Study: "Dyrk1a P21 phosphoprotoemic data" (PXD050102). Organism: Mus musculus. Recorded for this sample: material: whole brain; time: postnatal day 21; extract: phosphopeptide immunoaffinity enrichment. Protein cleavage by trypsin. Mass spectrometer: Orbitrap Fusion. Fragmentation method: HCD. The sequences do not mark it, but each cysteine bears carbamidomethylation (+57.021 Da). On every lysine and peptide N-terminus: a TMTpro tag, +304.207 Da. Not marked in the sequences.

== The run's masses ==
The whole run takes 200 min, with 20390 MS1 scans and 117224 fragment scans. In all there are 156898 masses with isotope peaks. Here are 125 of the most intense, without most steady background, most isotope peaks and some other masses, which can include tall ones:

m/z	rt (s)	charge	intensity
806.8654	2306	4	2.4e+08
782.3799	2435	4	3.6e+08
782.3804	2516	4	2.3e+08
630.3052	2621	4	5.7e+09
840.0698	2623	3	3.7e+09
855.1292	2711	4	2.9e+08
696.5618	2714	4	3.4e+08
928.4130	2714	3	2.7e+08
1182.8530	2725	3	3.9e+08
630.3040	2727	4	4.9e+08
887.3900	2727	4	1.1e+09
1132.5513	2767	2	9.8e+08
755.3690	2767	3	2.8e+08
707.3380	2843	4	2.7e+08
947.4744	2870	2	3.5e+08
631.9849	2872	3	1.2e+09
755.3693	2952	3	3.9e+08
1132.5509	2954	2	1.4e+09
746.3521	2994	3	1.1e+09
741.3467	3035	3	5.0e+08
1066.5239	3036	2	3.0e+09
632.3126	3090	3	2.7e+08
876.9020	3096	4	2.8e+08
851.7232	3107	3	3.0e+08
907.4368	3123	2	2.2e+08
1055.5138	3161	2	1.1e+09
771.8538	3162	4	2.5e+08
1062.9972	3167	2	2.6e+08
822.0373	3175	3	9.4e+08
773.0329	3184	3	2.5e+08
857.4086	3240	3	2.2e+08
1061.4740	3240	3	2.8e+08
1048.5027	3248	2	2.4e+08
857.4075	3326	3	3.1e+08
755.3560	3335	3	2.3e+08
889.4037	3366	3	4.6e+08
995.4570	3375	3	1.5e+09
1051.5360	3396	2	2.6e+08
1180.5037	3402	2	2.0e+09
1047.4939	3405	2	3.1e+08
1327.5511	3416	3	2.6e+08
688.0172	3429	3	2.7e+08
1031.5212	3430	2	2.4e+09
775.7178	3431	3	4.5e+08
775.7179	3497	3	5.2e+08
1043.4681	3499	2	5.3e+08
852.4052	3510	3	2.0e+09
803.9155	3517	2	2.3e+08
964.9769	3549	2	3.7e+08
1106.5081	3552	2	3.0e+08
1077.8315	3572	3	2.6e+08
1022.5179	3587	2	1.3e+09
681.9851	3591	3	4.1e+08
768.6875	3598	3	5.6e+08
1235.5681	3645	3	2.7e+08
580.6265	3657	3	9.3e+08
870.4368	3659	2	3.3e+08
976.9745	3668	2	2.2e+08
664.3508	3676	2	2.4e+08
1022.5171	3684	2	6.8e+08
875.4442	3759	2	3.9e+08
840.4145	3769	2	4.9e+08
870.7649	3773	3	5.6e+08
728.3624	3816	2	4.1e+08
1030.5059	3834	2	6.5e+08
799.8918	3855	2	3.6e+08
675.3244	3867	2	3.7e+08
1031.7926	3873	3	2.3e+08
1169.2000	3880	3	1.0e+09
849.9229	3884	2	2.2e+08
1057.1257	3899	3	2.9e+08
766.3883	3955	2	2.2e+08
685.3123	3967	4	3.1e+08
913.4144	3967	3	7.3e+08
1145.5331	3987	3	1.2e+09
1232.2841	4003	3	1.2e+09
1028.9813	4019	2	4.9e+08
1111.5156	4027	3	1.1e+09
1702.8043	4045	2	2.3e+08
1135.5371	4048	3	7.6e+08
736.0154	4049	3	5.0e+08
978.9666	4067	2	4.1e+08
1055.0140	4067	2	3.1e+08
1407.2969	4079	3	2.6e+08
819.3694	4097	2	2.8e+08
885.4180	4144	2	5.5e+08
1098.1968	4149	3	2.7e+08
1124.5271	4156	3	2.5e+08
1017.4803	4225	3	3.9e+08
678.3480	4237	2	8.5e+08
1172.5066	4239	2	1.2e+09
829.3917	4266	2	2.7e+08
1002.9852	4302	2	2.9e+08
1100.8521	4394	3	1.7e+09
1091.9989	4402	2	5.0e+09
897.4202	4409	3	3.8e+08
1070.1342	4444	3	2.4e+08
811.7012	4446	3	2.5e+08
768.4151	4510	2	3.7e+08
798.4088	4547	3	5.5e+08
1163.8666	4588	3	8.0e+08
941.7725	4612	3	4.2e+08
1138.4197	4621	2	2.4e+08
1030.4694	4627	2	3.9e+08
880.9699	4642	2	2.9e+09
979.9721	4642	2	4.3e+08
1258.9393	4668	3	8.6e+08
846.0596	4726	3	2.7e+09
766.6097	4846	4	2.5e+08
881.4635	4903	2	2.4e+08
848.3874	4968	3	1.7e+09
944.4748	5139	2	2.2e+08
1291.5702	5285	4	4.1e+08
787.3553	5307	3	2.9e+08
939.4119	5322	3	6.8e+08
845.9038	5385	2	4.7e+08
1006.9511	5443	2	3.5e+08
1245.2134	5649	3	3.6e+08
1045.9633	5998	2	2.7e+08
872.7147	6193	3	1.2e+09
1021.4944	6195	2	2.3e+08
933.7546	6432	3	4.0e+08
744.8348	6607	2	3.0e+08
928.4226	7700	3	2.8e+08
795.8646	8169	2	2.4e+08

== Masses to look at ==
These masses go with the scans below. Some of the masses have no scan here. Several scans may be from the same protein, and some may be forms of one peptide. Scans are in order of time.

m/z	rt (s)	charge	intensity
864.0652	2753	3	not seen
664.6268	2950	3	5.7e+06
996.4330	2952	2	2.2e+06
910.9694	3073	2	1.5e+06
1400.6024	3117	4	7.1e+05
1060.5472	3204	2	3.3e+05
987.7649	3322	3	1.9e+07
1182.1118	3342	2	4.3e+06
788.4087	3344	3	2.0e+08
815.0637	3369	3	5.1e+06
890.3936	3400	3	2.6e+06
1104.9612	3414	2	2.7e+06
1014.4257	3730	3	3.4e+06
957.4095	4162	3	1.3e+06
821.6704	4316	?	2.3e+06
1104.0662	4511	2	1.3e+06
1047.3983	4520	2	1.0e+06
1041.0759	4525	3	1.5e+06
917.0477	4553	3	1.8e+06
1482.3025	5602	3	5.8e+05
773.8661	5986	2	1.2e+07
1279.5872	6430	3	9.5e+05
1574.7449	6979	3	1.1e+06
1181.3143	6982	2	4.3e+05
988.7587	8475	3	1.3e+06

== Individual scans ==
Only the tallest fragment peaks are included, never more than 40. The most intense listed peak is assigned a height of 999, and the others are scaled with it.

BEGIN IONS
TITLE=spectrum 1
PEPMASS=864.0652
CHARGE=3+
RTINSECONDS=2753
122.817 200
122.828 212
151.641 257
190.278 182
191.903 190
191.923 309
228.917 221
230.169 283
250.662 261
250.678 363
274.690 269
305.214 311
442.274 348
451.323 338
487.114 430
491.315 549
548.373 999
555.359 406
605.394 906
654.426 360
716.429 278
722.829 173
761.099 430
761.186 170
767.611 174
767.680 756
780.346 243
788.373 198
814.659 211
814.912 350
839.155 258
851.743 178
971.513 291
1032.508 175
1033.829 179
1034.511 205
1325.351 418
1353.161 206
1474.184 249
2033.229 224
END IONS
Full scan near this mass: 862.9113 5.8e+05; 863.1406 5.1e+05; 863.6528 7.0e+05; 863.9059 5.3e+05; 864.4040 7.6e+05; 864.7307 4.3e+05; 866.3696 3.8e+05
Peptide: HIVS[+79.9663]N[+0.9840]DSSDSDDEAQGPK
Confidence: 0.75
Close rivals: another sequence or form 0.25
Peak labels:
* 274.690 = y2(2+)
* 305.214 = whole tag
* 442.274 = b1
* 451.323 = y1
* 548.373 = y2
* 555.359 = b2
* 605.394 = y3
* 654.426 = b3
* 716.429 = y4-NH3
* 722.829 = b11-H3PO4(2+)
* 780.346 = b12-H3PO4(2+)

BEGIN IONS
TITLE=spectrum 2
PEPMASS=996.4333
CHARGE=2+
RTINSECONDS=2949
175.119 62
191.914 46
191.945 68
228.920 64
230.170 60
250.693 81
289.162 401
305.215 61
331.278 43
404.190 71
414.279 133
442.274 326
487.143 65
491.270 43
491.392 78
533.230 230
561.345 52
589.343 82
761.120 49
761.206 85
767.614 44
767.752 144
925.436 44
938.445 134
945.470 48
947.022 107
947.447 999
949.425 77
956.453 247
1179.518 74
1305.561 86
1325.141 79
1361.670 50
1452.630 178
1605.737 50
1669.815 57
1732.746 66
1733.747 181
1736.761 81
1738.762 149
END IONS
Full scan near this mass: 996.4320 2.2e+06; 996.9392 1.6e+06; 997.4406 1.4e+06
Peptide: HFGS[+79.9663]TESITDEDGGR
Confidence: 0.95
Peak labels:
* 175.119 = y1
* 289.162 = y3
* 305.215 = whole tag
* 404.190 = y4
* 414.279 = a1
* 442.274 = b1
* 533.230 = y5
* 561.345 = a2
* 589.343 = b2
* 945.470 = b6-H3PO4
* 947.447 = parent-H3PO4(2+)
* 949.425 = y9
* 1179.518 = y11
* 1305.561 = y13-H3PO4
* 1361.670 = b10-H3PO4
* 1452.630 = y14-H3PO4
* 1605.737 = b12-H3PO4

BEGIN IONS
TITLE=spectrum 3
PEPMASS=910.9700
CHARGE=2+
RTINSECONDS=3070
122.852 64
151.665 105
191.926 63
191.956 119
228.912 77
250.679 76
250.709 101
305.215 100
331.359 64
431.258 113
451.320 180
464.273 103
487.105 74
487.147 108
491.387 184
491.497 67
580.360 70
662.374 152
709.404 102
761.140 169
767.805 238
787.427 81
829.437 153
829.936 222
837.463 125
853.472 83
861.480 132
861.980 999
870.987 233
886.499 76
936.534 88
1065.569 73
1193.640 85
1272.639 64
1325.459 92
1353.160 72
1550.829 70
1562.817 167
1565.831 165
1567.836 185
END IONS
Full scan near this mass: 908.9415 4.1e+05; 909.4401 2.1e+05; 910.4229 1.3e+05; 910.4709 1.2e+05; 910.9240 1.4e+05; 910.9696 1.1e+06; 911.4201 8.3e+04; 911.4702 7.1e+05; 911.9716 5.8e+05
Peptide: GS[+79.9663]VQEVQEEK
Confidence: 0.99
Peak labels:
* 305.215 = whole tag
* 431.258 = b2-H3PO4
* 451.320 = y1
* 580.360 = y2
* 709.404 = y3
* 787.427 = b5-H3PO4
* 837.463 = y4
* 861.980 = parent-H3PO4(2+)
* 886.499 = b6-H3PO4
* 936.534 = y5
* 1065.569 = y6
* 1193.640 = y7
* 1272.639 = b9-H3PO4

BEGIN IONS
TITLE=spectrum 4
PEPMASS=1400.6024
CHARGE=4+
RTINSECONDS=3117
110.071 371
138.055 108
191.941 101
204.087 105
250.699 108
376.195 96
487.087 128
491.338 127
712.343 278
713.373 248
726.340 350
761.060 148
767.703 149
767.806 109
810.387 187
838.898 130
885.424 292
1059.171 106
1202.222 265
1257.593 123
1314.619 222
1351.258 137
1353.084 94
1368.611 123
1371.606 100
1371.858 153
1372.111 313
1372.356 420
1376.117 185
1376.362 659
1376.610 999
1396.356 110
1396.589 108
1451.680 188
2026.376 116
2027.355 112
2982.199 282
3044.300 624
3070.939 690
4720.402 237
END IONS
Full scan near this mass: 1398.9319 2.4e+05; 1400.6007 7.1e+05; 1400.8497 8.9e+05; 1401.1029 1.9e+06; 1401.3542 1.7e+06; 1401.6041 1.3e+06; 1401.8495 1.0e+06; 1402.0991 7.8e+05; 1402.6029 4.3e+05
Peptide: not identified

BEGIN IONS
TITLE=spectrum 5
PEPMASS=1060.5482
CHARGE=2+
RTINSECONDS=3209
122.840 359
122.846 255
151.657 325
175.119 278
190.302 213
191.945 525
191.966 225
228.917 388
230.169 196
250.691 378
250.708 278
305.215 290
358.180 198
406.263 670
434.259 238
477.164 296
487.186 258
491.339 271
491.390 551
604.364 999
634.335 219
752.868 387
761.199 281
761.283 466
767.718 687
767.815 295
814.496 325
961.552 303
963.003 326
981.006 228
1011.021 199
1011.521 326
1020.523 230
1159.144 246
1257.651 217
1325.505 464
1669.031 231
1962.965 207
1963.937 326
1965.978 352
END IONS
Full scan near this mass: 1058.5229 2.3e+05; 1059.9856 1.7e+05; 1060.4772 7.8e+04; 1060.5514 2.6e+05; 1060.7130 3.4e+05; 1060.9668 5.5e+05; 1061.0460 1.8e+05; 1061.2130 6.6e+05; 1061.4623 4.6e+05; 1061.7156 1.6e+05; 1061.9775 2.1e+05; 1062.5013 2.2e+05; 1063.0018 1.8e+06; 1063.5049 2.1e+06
Peptide: EAEASAPVVQEESSINR
Confidence: 0.55
Close rivals: another sequence or form 0.45
Peak labels:
* 175.119 = y1
* 305.215 = whole tag
* 406.263 = a1
* 434.259 = b1
* 634.335 = b3
* 1257.651 = y11

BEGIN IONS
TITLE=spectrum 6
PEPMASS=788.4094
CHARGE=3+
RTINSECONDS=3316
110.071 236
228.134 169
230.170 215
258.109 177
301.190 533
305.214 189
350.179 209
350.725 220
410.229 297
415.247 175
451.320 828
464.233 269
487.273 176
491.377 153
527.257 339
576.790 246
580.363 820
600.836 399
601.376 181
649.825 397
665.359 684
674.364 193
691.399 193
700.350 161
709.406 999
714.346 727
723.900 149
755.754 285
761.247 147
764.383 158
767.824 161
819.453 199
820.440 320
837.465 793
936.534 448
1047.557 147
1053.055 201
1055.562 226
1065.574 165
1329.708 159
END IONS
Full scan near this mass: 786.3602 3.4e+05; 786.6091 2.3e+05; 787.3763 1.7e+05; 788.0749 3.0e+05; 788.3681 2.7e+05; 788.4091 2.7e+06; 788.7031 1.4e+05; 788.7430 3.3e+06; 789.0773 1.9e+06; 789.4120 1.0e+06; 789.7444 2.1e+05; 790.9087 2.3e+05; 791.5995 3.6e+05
Compared with scan 3, the neutral mass is about 542.28 Da heavier. Recurring here: that scan's y1, y2, y3, y4, y5 and y6.
Peptide: RGT[+79.9663]VEGSVQEVQEEK
Confidence: 0.99
Peak labels:
* 228.134 = VQ internal
* 258.109 = QE internal
* 301.190 = b3-H3PO4(2+)
* 305.214 = whole tag
* 350.179 = b3(2+)
* 350.725 = b4-H3PO4(2+)
* 410.229 = y4-H2O(2+)
* 415.247 = b5-H3PO4(2+)
* 451.320 = y1
* 464.233 = b5(2+)
* 487.273 = b7-H3PO4(2+)
* 527.257 = b7-H2O(2+)
* 576.790 = b8-H2O(2+)
* 580.363 = y2
* 600.836 = b9-H3PO4(2+)
* 601.376 = b3-H3PO4
* 649.825 = b9(2+)
* 665.359 = b10-H3PO4(2+)
* 691.399 = y3-H2O
* 709.406 = y3
* 714.346 = b10(2+)
* 755.754 = parent-H3PO4(3+)
* 819.453 = y4-H2O
* 820.440 = y4-NH3
* 837.465 = y4
* 936.534 = y5
* 1047.557 = y6-H2O
* 1065.574 = y6
* 1329.708 = b10-H3PO4

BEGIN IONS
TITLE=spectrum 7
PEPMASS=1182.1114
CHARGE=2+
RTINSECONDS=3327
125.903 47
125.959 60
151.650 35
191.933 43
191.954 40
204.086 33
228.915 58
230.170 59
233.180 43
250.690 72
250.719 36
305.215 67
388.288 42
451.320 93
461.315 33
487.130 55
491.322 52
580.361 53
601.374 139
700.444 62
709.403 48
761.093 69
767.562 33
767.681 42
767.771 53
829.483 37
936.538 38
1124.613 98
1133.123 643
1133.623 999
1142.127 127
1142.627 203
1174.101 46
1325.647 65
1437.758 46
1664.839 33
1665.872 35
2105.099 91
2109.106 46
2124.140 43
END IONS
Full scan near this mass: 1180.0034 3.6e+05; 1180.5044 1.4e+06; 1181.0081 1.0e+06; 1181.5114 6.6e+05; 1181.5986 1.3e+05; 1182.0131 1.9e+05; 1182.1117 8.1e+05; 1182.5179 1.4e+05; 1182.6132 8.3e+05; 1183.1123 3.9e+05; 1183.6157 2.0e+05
The same neutral mass as scan 6, at another charge and at about the same time. The peaks in common include that scan's y1, y2, y3 and y5.
Peptide: RGT[+79.9663]VEGSVQEVQEEK
Confidence: 0.90
Close rivals: RGTVEGS[+79.9663]VQEVQEEK 0.10
Peak labels for the leading candidate:
* 305.215 = whole tag
* 451.320 = y1
* 461.315 = b1
* 580.361 = y2
* 601.374 = b3-H3PO4
* 700.444 = b4-H3PO4
* 709.403 = y3
* 829.483 = b5-H3PO4
* 936.538 = y5
* 1133.123 = parent-H3PO4(2+)
* 1133.623 = parent-H3PO4(2+) M+1

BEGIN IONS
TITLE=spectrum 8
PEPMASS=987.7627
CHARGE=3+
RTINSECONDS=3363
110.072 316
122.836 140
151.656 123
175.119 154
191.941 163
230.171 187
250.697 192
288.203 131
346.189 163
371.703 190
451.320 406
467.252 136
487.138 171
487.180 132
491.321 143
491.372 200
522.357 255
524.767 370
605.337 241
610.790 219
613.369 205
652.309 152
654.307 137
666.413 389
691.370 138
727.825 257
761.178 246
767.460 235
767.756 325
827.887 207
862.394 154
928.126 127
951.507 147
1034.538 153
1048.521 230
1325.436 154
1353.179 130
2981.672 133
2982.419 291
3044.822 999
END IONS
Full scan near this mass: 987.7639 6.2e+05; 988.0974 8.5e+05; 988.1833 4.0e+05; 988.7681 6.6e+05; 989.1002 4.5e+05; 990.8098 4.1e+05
Peptide: YHHVNSY[+79.9663]DEDDTTEEEPVEIR
Confidence: 0.35
Close rivals: YHHVNSYDEDDT[+79.9663]TEEEPVEIR 0.20; YHHVNS[+79.9663]YDEDDTTEEEPVEIR 0.20; YHHVNSYDEDDTT[+79.9663]EEEPVEIR 0.15
Peak labels for the leading candidate:
* 110.072 = immonium H
* 175.119 = y1
* 288.203 = y2
* 371.703 = b3(2+)
* 605.337 = b2
* 613.369 = y5

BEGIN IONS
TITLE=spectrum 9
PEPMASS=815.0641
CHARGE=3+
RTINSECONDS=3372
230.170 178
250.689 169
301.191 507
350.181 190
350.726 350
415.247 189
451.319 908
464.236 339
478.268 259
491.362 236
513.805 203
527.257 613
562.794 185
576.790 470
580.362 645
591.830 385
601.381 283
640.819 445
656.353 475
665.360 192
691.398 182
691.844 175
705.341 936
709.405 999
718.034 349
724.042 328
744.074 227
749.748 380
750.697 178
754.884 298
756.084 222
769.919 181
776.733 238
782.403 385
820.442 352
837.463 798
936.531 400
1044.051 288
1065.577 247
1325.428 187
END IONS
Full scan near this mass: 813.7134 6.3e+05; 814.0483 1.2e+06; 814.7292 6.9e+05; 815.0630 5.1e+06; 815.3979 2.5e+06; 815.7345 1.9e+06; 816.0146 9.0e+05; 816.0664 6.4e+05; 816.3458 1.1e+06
Against scan 7, the neutral mass is about 79.96 Da heavier. Shared peaks include that scan's y1, y2, y3 and y5.
Peptide: RGT[+79.9663]VEGS[+79.9663]VQEVQEEK
Confidence: 0.99
Peak labels:
* 301.191 = b3-H3PO4(2+)
* 350.181 = b3(2+)
* 350.726 = b4-H3PO4(2+)
* 415.247 = b5-H3PO4(2+)
* 451.319 = y1
* 464.236 = b5(2+)
* 527.257 = b7-H3PO4(2+)
* 576.790 = b8-H3PO4(2+)
* 580.362 = y2
* 640.819 = b9-H3PO4(2+)
* 691.398 = y3-H2O
* 705.341 = b10-H3PO4(2+)
* 709.405 = y3
* 782.403 = parent-H3PO4(3+)
* 820.442 = y4-NH3
* 837.463 = y4
* 936.531 = y5
* 1065.577 = y6

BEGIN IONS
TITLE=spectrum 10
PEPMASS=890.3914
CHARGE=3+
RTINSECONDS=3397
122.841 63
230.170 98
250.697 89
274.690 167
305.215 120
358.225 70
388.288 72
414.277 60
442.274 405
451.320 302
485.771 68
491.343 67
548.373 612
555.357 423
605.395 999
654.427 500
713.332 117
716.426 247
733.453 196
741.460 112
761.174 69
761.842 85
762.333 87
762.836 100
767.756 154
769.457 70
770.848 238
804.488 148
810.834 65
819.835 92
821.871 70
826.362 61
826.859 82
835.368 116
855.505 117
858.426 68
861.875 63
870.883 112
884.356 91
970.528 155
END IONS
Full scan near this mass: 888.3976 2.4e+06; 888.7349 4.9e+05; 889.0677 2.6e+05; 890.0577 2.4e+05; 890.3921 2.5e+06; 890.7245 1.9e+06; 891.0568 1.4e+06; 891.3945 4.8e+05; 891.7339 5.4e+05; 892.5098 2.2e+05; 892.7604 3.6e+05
Peptide: HIVSNDSS[+79.9663]DS[+79.9663]DDEAQGPK
Confidence: 0.35
Close rivals: HIVSNDS[+79.9663]SDS[+79.9663]DDEAQGPK 0.30; HIVSNDS[+79.9663]S[+79.9663]DSDDEAQGPK 0.30
Peak labels for the leading candidate:
* 274.690 = y2(2+)
* 305.215 = whole tag
* 414.277 = a1
* 442.274 = b1
* 451.320 = y1
* 485.771 = b6(2+)
* 548.373 = y2
* 555.357 = b2
* 605.395 = y3
* 654.427 = b3
* 716.426 = y4-NH3
* 733.453 = y4
* 741.460 = b4
* 804.488 = y5
* 819.835 = b12-H3PO4(2+)
* 855.505 = b5
* 884.356 = b13-H3PO4(2+)
* 970.528 = b6

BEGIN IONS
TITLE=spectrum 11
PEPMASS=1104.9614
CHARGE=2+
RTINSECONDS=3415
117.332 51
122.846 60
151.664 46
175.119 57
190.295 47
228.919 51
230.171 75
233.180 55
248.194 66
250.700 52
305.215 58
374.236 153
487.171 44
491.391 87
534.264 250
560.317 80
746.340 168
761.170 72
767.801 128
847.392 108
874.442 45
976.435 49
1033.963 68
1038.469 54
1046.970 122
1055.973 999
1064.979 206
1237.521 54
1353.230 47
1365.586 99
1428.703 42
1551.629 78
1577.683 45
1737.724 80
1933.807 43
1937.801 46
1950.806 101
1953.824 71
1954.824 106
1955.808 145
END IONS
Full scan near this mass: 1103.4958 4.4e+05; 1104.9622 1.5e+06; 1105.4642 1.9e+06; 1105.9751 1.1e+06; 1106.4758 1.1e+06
Peptide: S[+79.9663]WGEQCTETPDTNSGR
Confidence: 0.99
Peak labels:
* 175.119 = y1
* 305.215 = whole tag
* 534.264 = y5
* 560.317 = b2-H3PO4
* 746.340 = y7
* 767.801 = y14-NH3(2+)
* 847.392 = y8
* 874.442 = b5-H3PO4
* 976.435 = y9
* 1055.973 = parent-H3PO4(2+)
* 1237.521 = y11
* 1365.586 = y12
* 1551.629 = y14
* 1577.683 = b11-H3PO4
* 1737.724 = y15

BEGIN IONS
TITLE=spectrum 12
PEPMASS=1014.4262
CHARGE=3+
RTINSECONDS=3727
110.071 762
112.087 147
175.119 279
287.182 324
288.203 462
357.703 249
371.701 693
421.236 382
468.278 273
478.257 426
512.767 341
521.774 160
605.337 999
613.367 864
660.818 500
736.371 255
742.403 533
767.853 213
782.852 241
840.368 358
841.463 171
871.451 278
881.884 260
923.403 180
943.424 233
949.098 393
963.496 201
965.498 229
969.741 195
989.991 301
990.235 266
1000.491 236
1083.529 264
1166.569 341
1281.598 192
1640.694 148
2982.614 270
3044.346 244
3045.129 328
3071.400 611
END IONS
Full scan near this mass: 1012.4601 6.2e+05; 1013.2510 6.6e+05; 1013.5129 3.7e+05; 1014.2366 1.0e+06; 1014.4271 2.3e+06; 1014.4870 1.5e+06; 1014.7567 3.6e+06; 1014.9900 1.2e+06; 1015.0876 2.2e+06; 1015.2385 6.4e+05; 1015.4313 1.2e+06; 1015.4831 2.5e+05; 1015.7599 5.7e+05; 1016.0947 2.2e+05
Peptide: YHHVNSYDEDDT[+79.9663]T[+79.9663]EEEPVEIR
Confidence: 0.99
Peak labels:
* 110.071 = immonium H
* 112.087 = immonium R-NH3
* 175.119 = y1
* 288.203 = y2
* 371.701 = b3(2+)
* 421.236 = b4(2+)
* 468.278 = b1
* 478.257 = b5(2+)
* 512.767 = b6-H2O(2+)
* 521.774 = b6(2+)
* 605.337 = b2
* 613.367 = y5
* 660.818 = b8(2+)
* 742.403 = b3
* 782.852 = b10(2+)
* 840.368 = b11(2+)
* 841.463 = b4
* 871.451 = y7
* 881.884 = b12-H3PO4(2+)
* 1000.491 = y8
* 1083.529 = y9-H3PO4

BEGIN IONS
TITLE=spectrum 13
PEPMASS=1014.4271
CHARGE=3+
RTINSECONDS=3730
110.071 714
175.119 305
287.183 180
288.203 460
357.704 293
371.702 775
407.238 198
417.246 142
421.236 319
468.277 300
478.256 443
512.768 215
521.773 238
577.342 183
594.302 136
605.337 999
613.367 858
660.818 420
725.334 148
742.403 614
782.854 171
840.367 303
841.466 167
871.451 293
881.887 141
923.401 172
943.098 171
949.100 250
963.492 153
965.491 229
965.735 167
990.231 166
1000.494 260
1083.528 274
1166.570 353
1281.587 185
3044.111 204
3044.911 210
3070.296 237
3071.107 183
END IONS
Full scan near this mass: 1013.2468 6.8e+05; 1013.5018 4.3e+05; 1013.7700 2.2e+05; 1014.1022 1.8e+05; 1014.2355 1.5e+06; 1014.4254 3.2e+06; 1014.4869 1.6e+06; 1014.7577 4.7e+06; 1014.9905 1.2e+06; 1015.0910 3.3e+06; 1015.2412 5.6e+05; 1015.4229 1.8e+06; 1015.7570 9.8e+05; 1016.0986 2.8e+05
The same precursor as scan 12 and at about the same time. Shared peaks include scan 12's b8(2+), b10(2+), b11(2+), y1, y2, y5, y7 and y8.
Peptide: YHHVNSYDEDDT[+79.9663]T[+79.9663]EEEPVEIR
Confidence: 0.99
Peak labels:
* 110.071 = immonium H
* 175.119 = y1
* 288.203 = y2
* 371.702 = b3(2+)
* 417.246 = y3
* 421.236 = b4(2+)
* 468.277 = b1
* 478.256 = b5(2+)
* 512.768 = b6-H2O(2+)
* 521.773 = b6(2+)
* 577.342 = a2
* 594.302 = b7-H2O(2+)
* 605.337 = b2
* 613.367 = y5
* 660.818 = b8(2+)
* 725.334 = b9(2+)
* 742.403 = b3
* 782.854 = b10(2+)
* 840.367 = b11(2+)
* 841.466 = b4
* 871.451 = y7
* 881.887 = b12-H3PO4(2+)
* 1000.494 = y8
* 1083.528 = y9-H3PO4

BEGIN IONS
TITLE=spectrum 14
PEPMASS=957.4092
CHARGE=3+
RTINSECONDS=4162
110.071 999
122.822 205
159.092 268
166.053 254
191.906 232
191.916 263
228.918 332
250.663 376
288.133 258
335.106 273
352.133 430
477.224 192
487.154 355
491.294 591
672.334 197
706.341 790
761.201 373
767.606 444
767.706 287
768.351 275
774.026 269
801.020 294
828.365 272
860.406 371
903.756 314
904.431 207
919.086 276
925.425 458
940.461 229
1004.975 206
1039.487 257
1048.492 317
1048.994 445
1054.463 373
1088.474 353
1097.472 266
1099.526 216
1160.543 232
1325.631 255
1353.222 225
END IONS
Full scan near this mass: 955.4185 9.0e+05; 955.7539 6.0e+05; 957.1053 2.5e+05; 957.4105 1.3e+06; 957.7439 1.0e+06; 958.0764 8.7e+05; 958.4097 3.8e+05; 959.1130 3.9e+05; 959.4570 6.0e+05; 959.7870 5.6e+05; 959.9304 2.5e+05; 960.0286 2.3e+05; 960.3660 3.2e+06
Peptide: SQFSESESRS[+79.9663]PLEEESHSTWM[+15.9949]
Confidence: 0.65
Close rivals: S[+79.9663]QFSESESRSPLEEESHSTWM[+15.9949] 0.10; SQFS[+79.9663]ESESRSPLEEESHSTWM[+15.9949] 0.05; another sequence or form 0.20
Peak labels for the leading candidate:
* 110.071 = immonium H
* 159.092 = immonium W
* 166.053 = y1
* 288.133 = y2-CH4SO
* 352.133 = y2
* 706.341 = b10-H3PO4(2+)
* 860.406 = b12(2+)
* 940.461 = b14-H3PO4(2+)
* 1004.975 = b15-H3PO4(2+)
* 1048.492 = b16-H3PO4(2+)
* 1048.994 = b16-H3PO4(2+) M+1
* 1088.474 = b16-H2O(2+)
* 1097.472 = b16(2+)
* 1099.526 = b7
* 1160.543 = b18-H3PO4(2+)
* 1325.631 = b9-NH3

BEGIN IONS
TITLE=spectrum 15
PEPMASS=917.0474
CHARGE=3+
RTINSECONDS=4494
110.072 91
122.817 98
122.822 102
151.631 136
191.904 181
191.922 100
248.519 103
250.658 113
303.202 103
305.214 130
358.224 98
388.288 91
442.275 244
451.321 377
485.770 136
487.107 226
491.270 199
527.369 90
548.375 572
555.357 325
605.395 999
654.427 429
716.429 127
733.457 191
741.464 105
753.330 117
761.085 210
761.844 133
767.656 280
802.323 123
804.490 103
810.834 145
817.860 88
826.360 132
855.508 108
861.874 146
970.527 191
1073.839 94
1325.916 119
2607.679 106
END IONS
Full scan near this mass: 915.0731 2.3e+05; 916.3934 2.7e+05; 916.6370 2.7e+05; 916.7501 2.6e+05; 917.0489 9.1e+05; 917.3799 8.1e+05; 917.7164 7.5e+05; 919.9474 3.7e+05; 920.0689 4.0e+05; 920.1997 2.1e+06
Peptide: HIVSNDS[+79.9663]S[+79.9663]DS[+79.9663]DDEAQGPK
Confidence: 0.85
Close rivals: another sequence or form 0.15
Peak labels:
* 110.072 = immonium H
* 303.202 = y3(2+)
* 305.214 = whole tag
* 442.275 = b1
* 451.321 = y1
* 485.770 = b6(2+)
* 527.369 = a2
* 548.375 = y2
* 555.357 = b2
* 605.395 = y3
* 654.427 = b3
* 716.429 = y4-NH3
* 733.457 = y4
* 741.464 = b4
* 804.490 = y5
* 855.508 = b5
* 970.527 = b6

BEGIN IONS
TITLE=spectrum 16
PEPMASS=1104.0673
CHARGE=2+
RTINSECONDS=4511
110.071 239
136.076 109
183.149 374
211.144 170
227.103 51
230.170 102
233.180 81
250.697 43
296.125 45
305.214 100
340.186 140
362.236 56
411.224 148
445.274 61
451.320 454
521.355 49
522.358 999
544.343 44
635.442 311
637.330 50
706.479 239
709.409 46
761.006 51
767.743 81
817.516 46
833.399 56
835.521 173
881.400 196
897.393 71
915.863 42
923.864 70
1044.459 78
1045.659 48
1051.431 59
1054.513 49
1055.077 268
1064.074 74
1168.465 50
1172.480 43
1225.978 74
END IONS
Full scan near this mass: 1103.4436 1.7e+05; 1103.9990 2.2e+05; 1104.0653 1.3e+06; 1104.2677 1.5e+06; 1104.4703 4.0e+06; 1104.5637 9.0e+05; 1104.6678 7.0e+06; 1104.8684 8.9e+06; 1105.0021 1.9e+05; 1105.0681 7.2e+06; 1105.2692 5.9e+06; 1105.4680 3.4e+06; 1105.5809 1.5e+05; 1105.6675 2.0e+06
Peptide: GT[+79.9663]VEGSVQEVQEEK
Confidence: 0.85
Close rivals: another sequence or form 0.15
Peak labels:
* 305.214 = whole tag
* 362.236 = b1
* 445.274 = b2-H3PO4
* 451.320 = y1
* 544.343 = b3-H3PO4
* 709.409 = y3
* 897.393 = b6-H2O
* 1055.077 = parent-H3PO4(2+)

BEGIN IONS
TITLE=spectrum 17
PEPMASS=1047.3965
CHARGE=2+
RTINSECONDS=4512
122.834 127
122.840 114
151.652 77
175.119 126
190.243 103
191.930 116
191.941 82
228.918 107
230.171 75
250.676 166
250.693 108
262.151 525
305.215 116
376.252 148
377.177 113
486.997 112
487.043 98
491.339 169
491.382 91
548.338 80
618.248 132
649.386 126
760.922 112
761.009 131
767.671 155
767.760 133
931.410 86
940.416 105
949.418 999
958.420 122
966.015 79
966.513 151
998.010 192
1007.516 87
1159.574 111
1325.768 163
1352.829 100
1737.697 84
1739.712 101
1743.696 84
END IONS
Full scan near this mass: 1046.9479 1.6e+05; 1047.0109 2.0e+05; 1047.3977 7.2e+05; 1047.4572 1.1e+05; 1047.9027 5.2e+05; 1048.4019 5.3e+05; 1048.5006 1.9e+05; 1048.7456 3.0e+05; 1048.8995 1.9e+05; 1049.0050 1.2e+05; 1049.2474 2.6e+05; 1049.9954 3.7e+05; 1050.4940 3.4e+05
Peptide: ATATWCTDS[+79.9663]GS[+79.9663]DDSR
Confidence: 0.70
Close rivals: ATATWCT[+79.9663]DSGS[+79.9663]DDSR 0.25
Peak labels for the leading candidate:
* 175.119 = y1
* 262.151 = y2
* 305.215 = whole tag
* 376.252 = b1
* 377.177 = y3
* 548.338 = b3
* 618.248 = y6-H3PO4
* 649.386 = b4

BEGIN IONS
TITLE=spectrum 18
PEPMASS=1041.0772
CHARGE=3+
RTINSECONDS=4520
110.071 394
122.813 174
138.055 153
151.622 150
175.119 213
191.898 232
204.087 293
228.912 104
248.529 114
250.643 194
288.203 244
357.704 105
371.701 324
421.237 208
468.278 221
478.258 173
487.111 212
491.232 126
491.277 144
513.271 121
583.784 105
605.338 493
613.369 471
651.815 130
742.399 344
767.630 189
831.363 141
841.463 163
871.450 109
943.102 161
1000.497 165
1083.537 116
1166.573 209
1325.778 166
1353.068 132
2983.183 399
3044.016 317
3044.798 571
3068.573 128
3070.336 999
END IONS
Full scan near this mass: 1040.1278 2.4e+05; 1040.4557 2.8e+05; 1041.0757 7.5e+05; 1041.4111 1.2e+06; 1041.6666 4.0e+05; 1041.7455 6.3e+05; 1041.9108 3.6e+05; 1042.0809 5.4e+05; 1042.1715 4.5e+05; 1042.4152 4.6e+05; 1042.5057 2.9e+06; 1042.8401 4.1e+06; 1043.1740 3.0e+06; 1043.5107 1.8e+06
Against scan 13, the neutral mass is about 79.95 Da heavier. Shared peaks include that scan's b4, b4(2+), b5(2+), y1, y2, y5, y7 and y8.
Peptide: YHHVNS[+79.9663]YDEDDT[+79.9663]T[+79.9663]EEEPVEIR
Confidence: 0.99
Peak labels:
* 110.071 = immonium H
* 175.119 = y1
* 288.203 = y2
* 371.701 = b3(2+)
* 421.237 = b4(2+)
* 468.278 = b1
* 478.258 = b5(2+)
* 605.338 = b2
* 613.369 = y5
* 651.815 = b8-H3PO4(2+)
* 742.399 = b3
* 831.363 = b11-H3PO4(2+)
* 841.463 = b4
* 871.450 = y7
* 1000.497 = y8
* 1083.537 = y9-H3PO4

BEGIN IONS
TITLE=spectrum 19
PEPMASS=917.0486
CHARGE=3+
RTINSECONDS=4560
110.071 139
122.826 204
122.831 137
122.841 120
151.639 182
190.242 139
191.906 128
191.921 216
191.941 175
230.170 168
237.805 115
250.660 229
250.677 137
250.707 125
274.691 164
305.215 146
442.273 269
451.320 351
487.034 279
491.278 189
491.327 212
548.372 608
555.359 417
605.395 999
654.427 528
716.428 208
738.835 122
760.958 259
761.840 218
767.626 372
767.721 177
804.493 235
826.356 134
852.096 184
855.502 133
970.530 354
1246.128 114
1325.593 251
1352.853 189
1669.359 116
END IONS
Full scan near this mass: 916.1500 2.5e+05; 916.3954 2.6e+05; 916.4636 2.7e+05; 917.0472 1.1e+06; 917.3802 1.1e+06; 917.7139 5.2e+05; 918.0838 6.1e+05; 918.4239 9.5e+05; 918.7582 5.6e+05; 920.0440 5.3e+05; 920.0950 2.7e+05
The same precursor as scan 15. Recurring here: scan 15's b2, b3, b5, b6, y1, y2, y3 and y5.
Peptide: HIVSNDS[+79.9663]S[+79.9663]DS[+79.9663]DDEAQGPK
Confidence: 0.85
Close rivals: another sequence or form 0.15
Peak labels:
* 110.071 = immonium H
* 274.691 = y2(2+)
* 305.215 = whole tag
* 442.273 = b1
* 451.320 = y1
* 548.372 = y2
* 555.359 = b2
* 605.395 = y3
* 654.427 = b3
* 716.428 = y4-NH3
* 804.493 = y5
* 855.502 = b5
* 970.530 = b6

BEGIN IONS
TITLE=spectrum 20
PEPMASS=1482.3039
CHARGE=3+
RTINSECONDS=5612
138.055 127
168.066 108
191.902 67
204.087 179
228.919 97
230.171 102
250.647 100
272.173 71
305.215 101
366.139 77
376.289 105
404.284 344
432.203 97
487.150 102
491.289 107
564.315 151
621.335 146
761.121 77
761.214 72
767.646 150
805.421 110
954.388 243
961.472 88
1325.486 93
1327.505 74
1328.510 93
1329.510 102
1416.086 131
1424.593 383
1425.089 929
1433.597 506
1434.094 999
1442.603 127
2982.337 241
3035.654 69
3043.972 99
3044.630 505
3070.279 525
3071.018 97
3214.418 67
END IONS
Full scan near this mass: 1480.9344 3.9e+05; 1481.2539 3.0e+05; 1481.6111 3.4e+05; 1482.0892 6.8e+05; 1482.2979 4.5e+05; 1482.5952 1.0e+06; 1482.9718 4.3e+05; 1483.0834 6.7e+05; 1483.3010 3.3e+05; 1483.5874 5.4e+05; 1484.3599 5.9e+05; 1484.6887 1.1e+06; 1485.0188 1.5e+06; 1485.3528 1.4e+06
Peptide: DNS[+79.9663]PDQDQHQSDNESFSETQPTQVQDDLAES[+79.9663]GK
Confidence: 0.45
Close rivals: CMPSCREAQQGGTSLGGCPVQCHCSHHSET[+79.9663]RIGYR 0.15; another sequence or form 0.40
Peak labels for the leading candidate:
* 305.215 = whole tag
* 1328.510 = b20-H2O(2+)

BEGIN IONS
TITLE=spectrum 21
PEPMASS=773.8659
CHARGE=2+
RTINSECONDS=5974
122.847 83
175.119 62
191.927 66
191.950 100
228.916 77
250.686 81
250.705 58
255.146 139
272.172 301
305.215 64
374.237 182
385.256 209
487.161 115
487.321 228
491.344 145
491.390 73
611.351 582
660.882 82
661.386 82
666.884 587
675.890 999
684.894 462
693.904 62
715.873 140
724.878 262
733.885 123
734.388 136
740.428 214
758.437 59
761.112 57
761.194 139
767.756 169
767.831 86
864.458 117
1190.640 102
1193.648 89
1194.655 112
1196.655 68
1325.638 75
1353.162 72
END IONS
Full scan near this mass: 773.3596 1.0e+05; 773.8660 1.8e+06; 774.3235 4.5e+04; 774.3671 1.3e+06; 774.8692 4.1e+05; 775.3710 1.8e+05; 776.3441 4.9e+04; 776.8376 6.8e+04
Peptide: S[+79.9663]LPSS[+79.9663]PELPR
Confidence: 0.85
Close rivals: S[+79.9663]LPS[+79.9663]SPELPR 0.10
Peak labels for the leading candidate:
* 175.119 = y1
* 255.146 = y2-NH3
* 272.172 = y2
* 305.215 = whole tag
* 385.256 = y3
* 487.321 = b2-H3PO4
* 611.351 = y5
* 724.878 = parent-H3PO4(2+)
* 864.458 = y8-H3PO4

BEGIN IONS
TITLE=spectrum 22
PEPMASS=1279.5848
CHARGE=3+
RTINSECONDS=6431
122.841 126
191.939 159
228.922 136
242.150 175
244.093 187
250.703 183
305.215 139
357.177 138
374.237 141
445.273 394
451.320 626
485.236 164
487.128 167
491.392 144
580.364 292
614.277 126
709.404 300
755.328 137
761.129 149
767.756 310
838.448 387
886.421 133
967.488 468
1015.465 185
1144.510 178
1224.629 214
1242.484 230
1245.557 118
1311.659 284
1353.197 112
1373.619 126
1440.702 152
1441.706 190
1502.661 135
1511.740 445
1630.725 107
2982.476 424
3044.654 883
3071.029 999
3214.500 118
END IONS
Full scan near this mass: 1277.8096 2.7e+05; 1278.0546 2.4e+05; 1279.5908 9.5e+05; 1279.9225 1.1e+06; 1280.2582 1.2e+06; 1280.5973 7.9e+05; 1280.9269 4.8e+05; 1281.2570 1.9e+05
Peptide: S[+79.9663]APDGGDEETQEQLQDQIAESGSIEEEEK
Confidence: 0.99
Peak labels:
* 242.150 = QL internal
* 244.093 = QD internal
* 305.215 = whole tag
* 357.177 = LQD internal
* 445.273 = b2-H3PO4
* 451.320 = y1
* 485.236 = QLQD internal
* 580.364 = y2
* 709.404 = y3
* 755.328 = b4
* 838.448 = y4
* 886.421 = b7-H3PO4
* 967.488 = y5
* 1015.465 = b8-H3PO4
* 1144.510 = b9-H3PO4
* 1224.629 = y8
* 1242.484 = b9
* 1245.557 = b10-H3PO4
* 1311.659 = y9
* 1373.619 = b11-H3PO4
* 1440.702 = y10
* 1441.706 = y10 M+1
* 1502.661 = b12-H3PO4
* 1511.740 = y11
* 1630.725 = b13-H3PO4

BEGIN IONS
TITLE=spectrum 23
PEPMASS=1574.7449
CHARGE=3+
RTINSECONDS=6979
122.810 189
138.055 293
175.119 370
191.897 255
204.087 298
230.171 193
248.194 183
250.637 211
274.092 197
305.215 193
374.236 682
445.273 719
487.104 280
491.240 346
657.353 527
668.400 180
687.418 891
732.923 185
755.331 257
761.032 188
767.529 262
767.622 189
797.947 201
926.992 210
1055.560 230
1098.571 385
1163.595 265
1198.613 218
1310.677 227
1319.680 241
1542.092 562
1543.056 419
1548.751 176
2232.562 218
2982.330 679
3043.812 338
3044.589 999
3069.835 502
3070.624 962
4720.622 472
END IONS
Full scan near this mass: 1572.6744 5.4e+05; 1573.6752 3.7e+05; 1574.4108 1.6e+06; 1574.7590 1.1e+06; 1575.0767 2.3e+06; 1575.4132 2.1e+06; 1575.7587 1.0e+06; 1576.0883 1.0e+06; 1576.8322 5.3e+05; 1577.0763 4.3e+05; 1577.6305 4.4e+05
Peptide: S[+79.9663]APDGGDEETQEQLQDQIAESGSIEEEEKTDNATLLR with an M+1 precursor
Confidence: 0.40
Close rivals: S[+79.9663]APDGGDEETQEQLQDQ[+0.9840]IAESGSIEEEEKTDNATLLR 0.15; another sequence or form 0.45
Peak labels for the leading candidate:
* 175.119 = y1
* 305.215 = whole tag
* 445.273 = b2-H3PO4
* 657.353 = b4-H3PO4
* 668.400 = y9(2+)
* 687.418 = y6
* 732.923 = y10(2+)
* 755.331 = b4
* 1098.571 = y17(2+)
* 1198.613 = y19(2+)
* 1310.677 = y21-NH3(2+)

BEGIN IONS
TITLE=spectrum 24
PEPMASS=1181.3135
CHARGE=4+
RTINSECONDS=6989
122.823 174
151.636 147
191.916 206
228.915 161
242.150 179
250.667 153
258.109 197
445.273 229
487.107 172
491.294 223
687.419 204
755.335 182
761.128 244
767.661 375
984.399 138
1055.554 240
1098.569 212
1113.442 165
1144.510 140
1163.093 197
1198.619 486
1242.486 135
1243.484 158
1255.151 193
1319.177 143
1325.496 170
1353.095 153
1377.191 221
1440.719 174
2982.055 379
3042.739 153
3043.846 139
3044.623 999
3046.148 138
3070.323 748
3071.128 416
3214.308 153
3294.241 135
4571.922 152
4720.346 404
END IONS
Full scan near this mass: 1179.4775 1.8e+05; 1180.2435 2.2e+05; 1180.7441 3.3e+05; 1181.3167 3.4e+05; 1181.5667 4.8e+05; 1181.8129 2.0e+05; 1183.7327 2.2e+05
Peptide: S[+79.9663]APDGGDEETQEQLQDQIAESGSIEEEEKTDNATLLR with an M+1 precursor
Confidence: 0.85
Close rivals: another sequence or form 0.15
Peak labels:
* 445.273 = b2-H3PO4
* 687.419 = y6
* 755.335 = b4
* 984.399 = b7
* 1098.569 = y17(2+)
* 1113.442 = b8
* 1144.510 = b9-H3PO4
* 1163.093 = y18(2+)
* 1198.619 = y19(2+)
* 1242.486 = b9
* 1243.484 = b9 M+1
* 1255.151 = y20(2+)
* 1319.177 = y21(2+)
* 1440.719 = y23(2+)

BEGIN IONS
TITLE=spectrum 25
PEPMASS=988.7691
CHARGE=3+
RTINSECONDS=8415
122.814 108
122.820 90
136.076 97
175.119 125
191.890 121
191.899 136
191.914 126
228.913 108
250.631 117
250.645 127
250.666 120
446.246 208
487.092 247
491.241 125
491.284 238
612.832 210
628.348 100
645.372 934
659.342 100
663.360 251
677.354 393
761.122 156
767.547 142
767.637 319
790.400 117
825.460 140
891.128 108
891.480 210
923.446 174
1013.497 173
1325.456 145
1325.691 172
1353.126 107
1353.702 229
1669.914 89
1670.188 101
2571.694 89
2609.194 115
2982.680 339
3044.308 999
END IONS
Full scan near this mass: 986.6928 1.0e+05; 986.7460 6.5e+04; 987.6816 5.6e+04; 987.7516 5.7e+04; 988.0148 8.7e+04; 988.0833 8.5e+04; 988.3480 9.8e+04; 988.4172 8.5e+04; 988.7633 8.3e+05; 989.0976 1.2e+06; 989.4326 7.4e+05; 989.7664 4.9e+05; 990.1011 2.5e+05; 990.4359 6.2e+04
Peptide: RSDLDLGYEPEGS[+79.9663]AS[+79.9663]PT[+79.9663]PPYLR
Confidence: 0.85
Close rivals: another sequence or form 0.15
Peak labels:
* 136.076 = immonium Y
* 175.119 = y1
* 446.246 = b5(2+)
* 612.832 = b8(2+)
* 628.348 = y5-NH3
* 645.372 = y5
* 677.354 = b9(2+)
* 790.400 = b11(2+)
* 825.460 = y7-H3PO4
* 891.480 = b5
* 923.446 = y7
* 1353.702 = b9

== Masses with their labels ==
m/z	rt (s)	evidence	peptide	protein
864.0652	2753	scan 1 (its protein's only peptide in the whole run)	HIVS[+79.9663]N[+0.9840]DSSDSDDEAQGPK (uncertain)	Pla2g4a, if the peptide is right (rests on one peptide)
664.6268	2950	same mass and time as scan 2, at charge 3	HFGS[+79.9663]TESITDEDGGR	Mast1
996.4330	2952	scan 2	HFGS[+79.9663]TESITDEDGGR	Mast1
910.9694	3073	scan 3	GS[+79.9663]VQEVQEEK	Phf24
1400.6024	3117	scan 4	unknown	-
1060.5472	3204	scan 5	EAEASAPVVQEESSINR (uncertain)	Phf24, if the peptide is right
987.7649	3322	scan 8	YHHVNSY[+79.9663]DEDDTTEEEPVEIR (site uncertain)	Mast1
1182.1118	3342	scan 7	RGT[+79.9663]VEGSVQEVQEEK (site uncertain)	Phf24
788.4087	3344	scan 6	RGT[+79.9663]VEGSVQEVQEEK	Phf24
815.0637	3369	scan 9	RGT[+79.9663]VEGS[+79.9663]VQEVQEEK	Phf24
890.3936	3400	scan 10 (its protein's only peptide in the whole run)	HIVSNDSS[+79.9663]DS[+79.9663]DDEAQGPK (site uncertain)	Pla2g4a (rests on one peptide)
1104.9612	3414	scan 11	S[+79.9663]WGEQCTETPDTNSGR	Itpkb
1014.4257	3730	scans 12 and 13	YHHVNSYDEDDT[+79.9663]T[+79.9663]EEEPVEIR	Mast1
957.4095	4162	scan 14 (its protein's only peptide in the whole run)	SQFSESESRS[+79.9663]PLEEESHSTWM[+15.9949] (site uncertain)	RIKEN cDNA 2900026A02 gene (A0A1B0GR85) (rests on one peptide)
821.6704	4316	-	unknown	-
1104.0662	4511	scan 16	GT[+79.9663]VEGSVQEVQEEK	Phf24
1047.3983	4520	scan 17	ATATWCTDS[+79.9663]GS[+79.9663]DDSR (site uncertain)	Wdfy3
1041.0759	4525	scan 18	YHHVNS[+79.9663]YDEDDT[+79.9663]T[+79.9663]EEEPVEIR	Mast1
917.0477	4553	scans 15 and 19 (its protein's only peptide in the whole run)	HIVSNDS[+79.9663]S[+79.9663]DS[+79.9663]DDEAQGPK	Pla2g4a (rests on one peptide)
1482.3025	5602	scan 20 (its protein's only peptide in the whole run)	DNS[+79.9663]PDQDQHQSDNESFSETQPTQVQDDLAES[+79.9663]GK (only a guess)	Spata18, if the peptide is right (rests on one peptide)
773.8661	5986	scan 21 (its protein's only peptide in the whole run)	S[+79.9663]LPSS[+79.9663]PELPR (site uncertain)	Tesk1 (rests on one peptide)
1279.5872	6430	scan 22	S[+79.9663]APDGGDEETQEQLQDQIAESGSIEEEEK	Wdfy3
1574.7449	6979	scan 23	S[+79.9663]APDGGDEETQEQLQDQIAESGSIEEEEKTDNATLLR with an M+1 precursor (only a guess)	Wdfy3, if the peptide is right
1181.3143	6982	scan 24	S[+79.9663]APDGGDEETQEQLQDQIAESGSIEEEEKTDNATLLR with an M+1 precursor	Wdfy3
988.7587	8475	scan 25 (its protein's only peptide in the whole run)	RSDLDLGYEPEGS[+79.9663]AS[+79.9663]PT[+79.9663]PPYLR	Axin1 (rests on one peptide)

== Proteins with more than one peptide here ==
- Scans 2, 8, 12, 13 and 18: 2 peptides of Microtubule-associated serine/threonine-protein kinase 1 (Mast1, Q9R1L5). These scans cover residues 136-150 and 684-704 of its 1570 residues.
- Scans 3, 6, 7, 9 and 16: 3 peptides of PHD finger protein 24 (Phf24, Q80TL4). These scans cover residues 45-59 of its 400 residues. Scan 5 may belong here too.
- Scans 17, 22 and 24: 3 peptides of WD repeat and FYVE domain-containing protein 3 (Wdfy3, Q6VNB8). These scans cover residues 2474-2510 and 3300-3314 of its 3508 residues. Scan 23 may belong here too.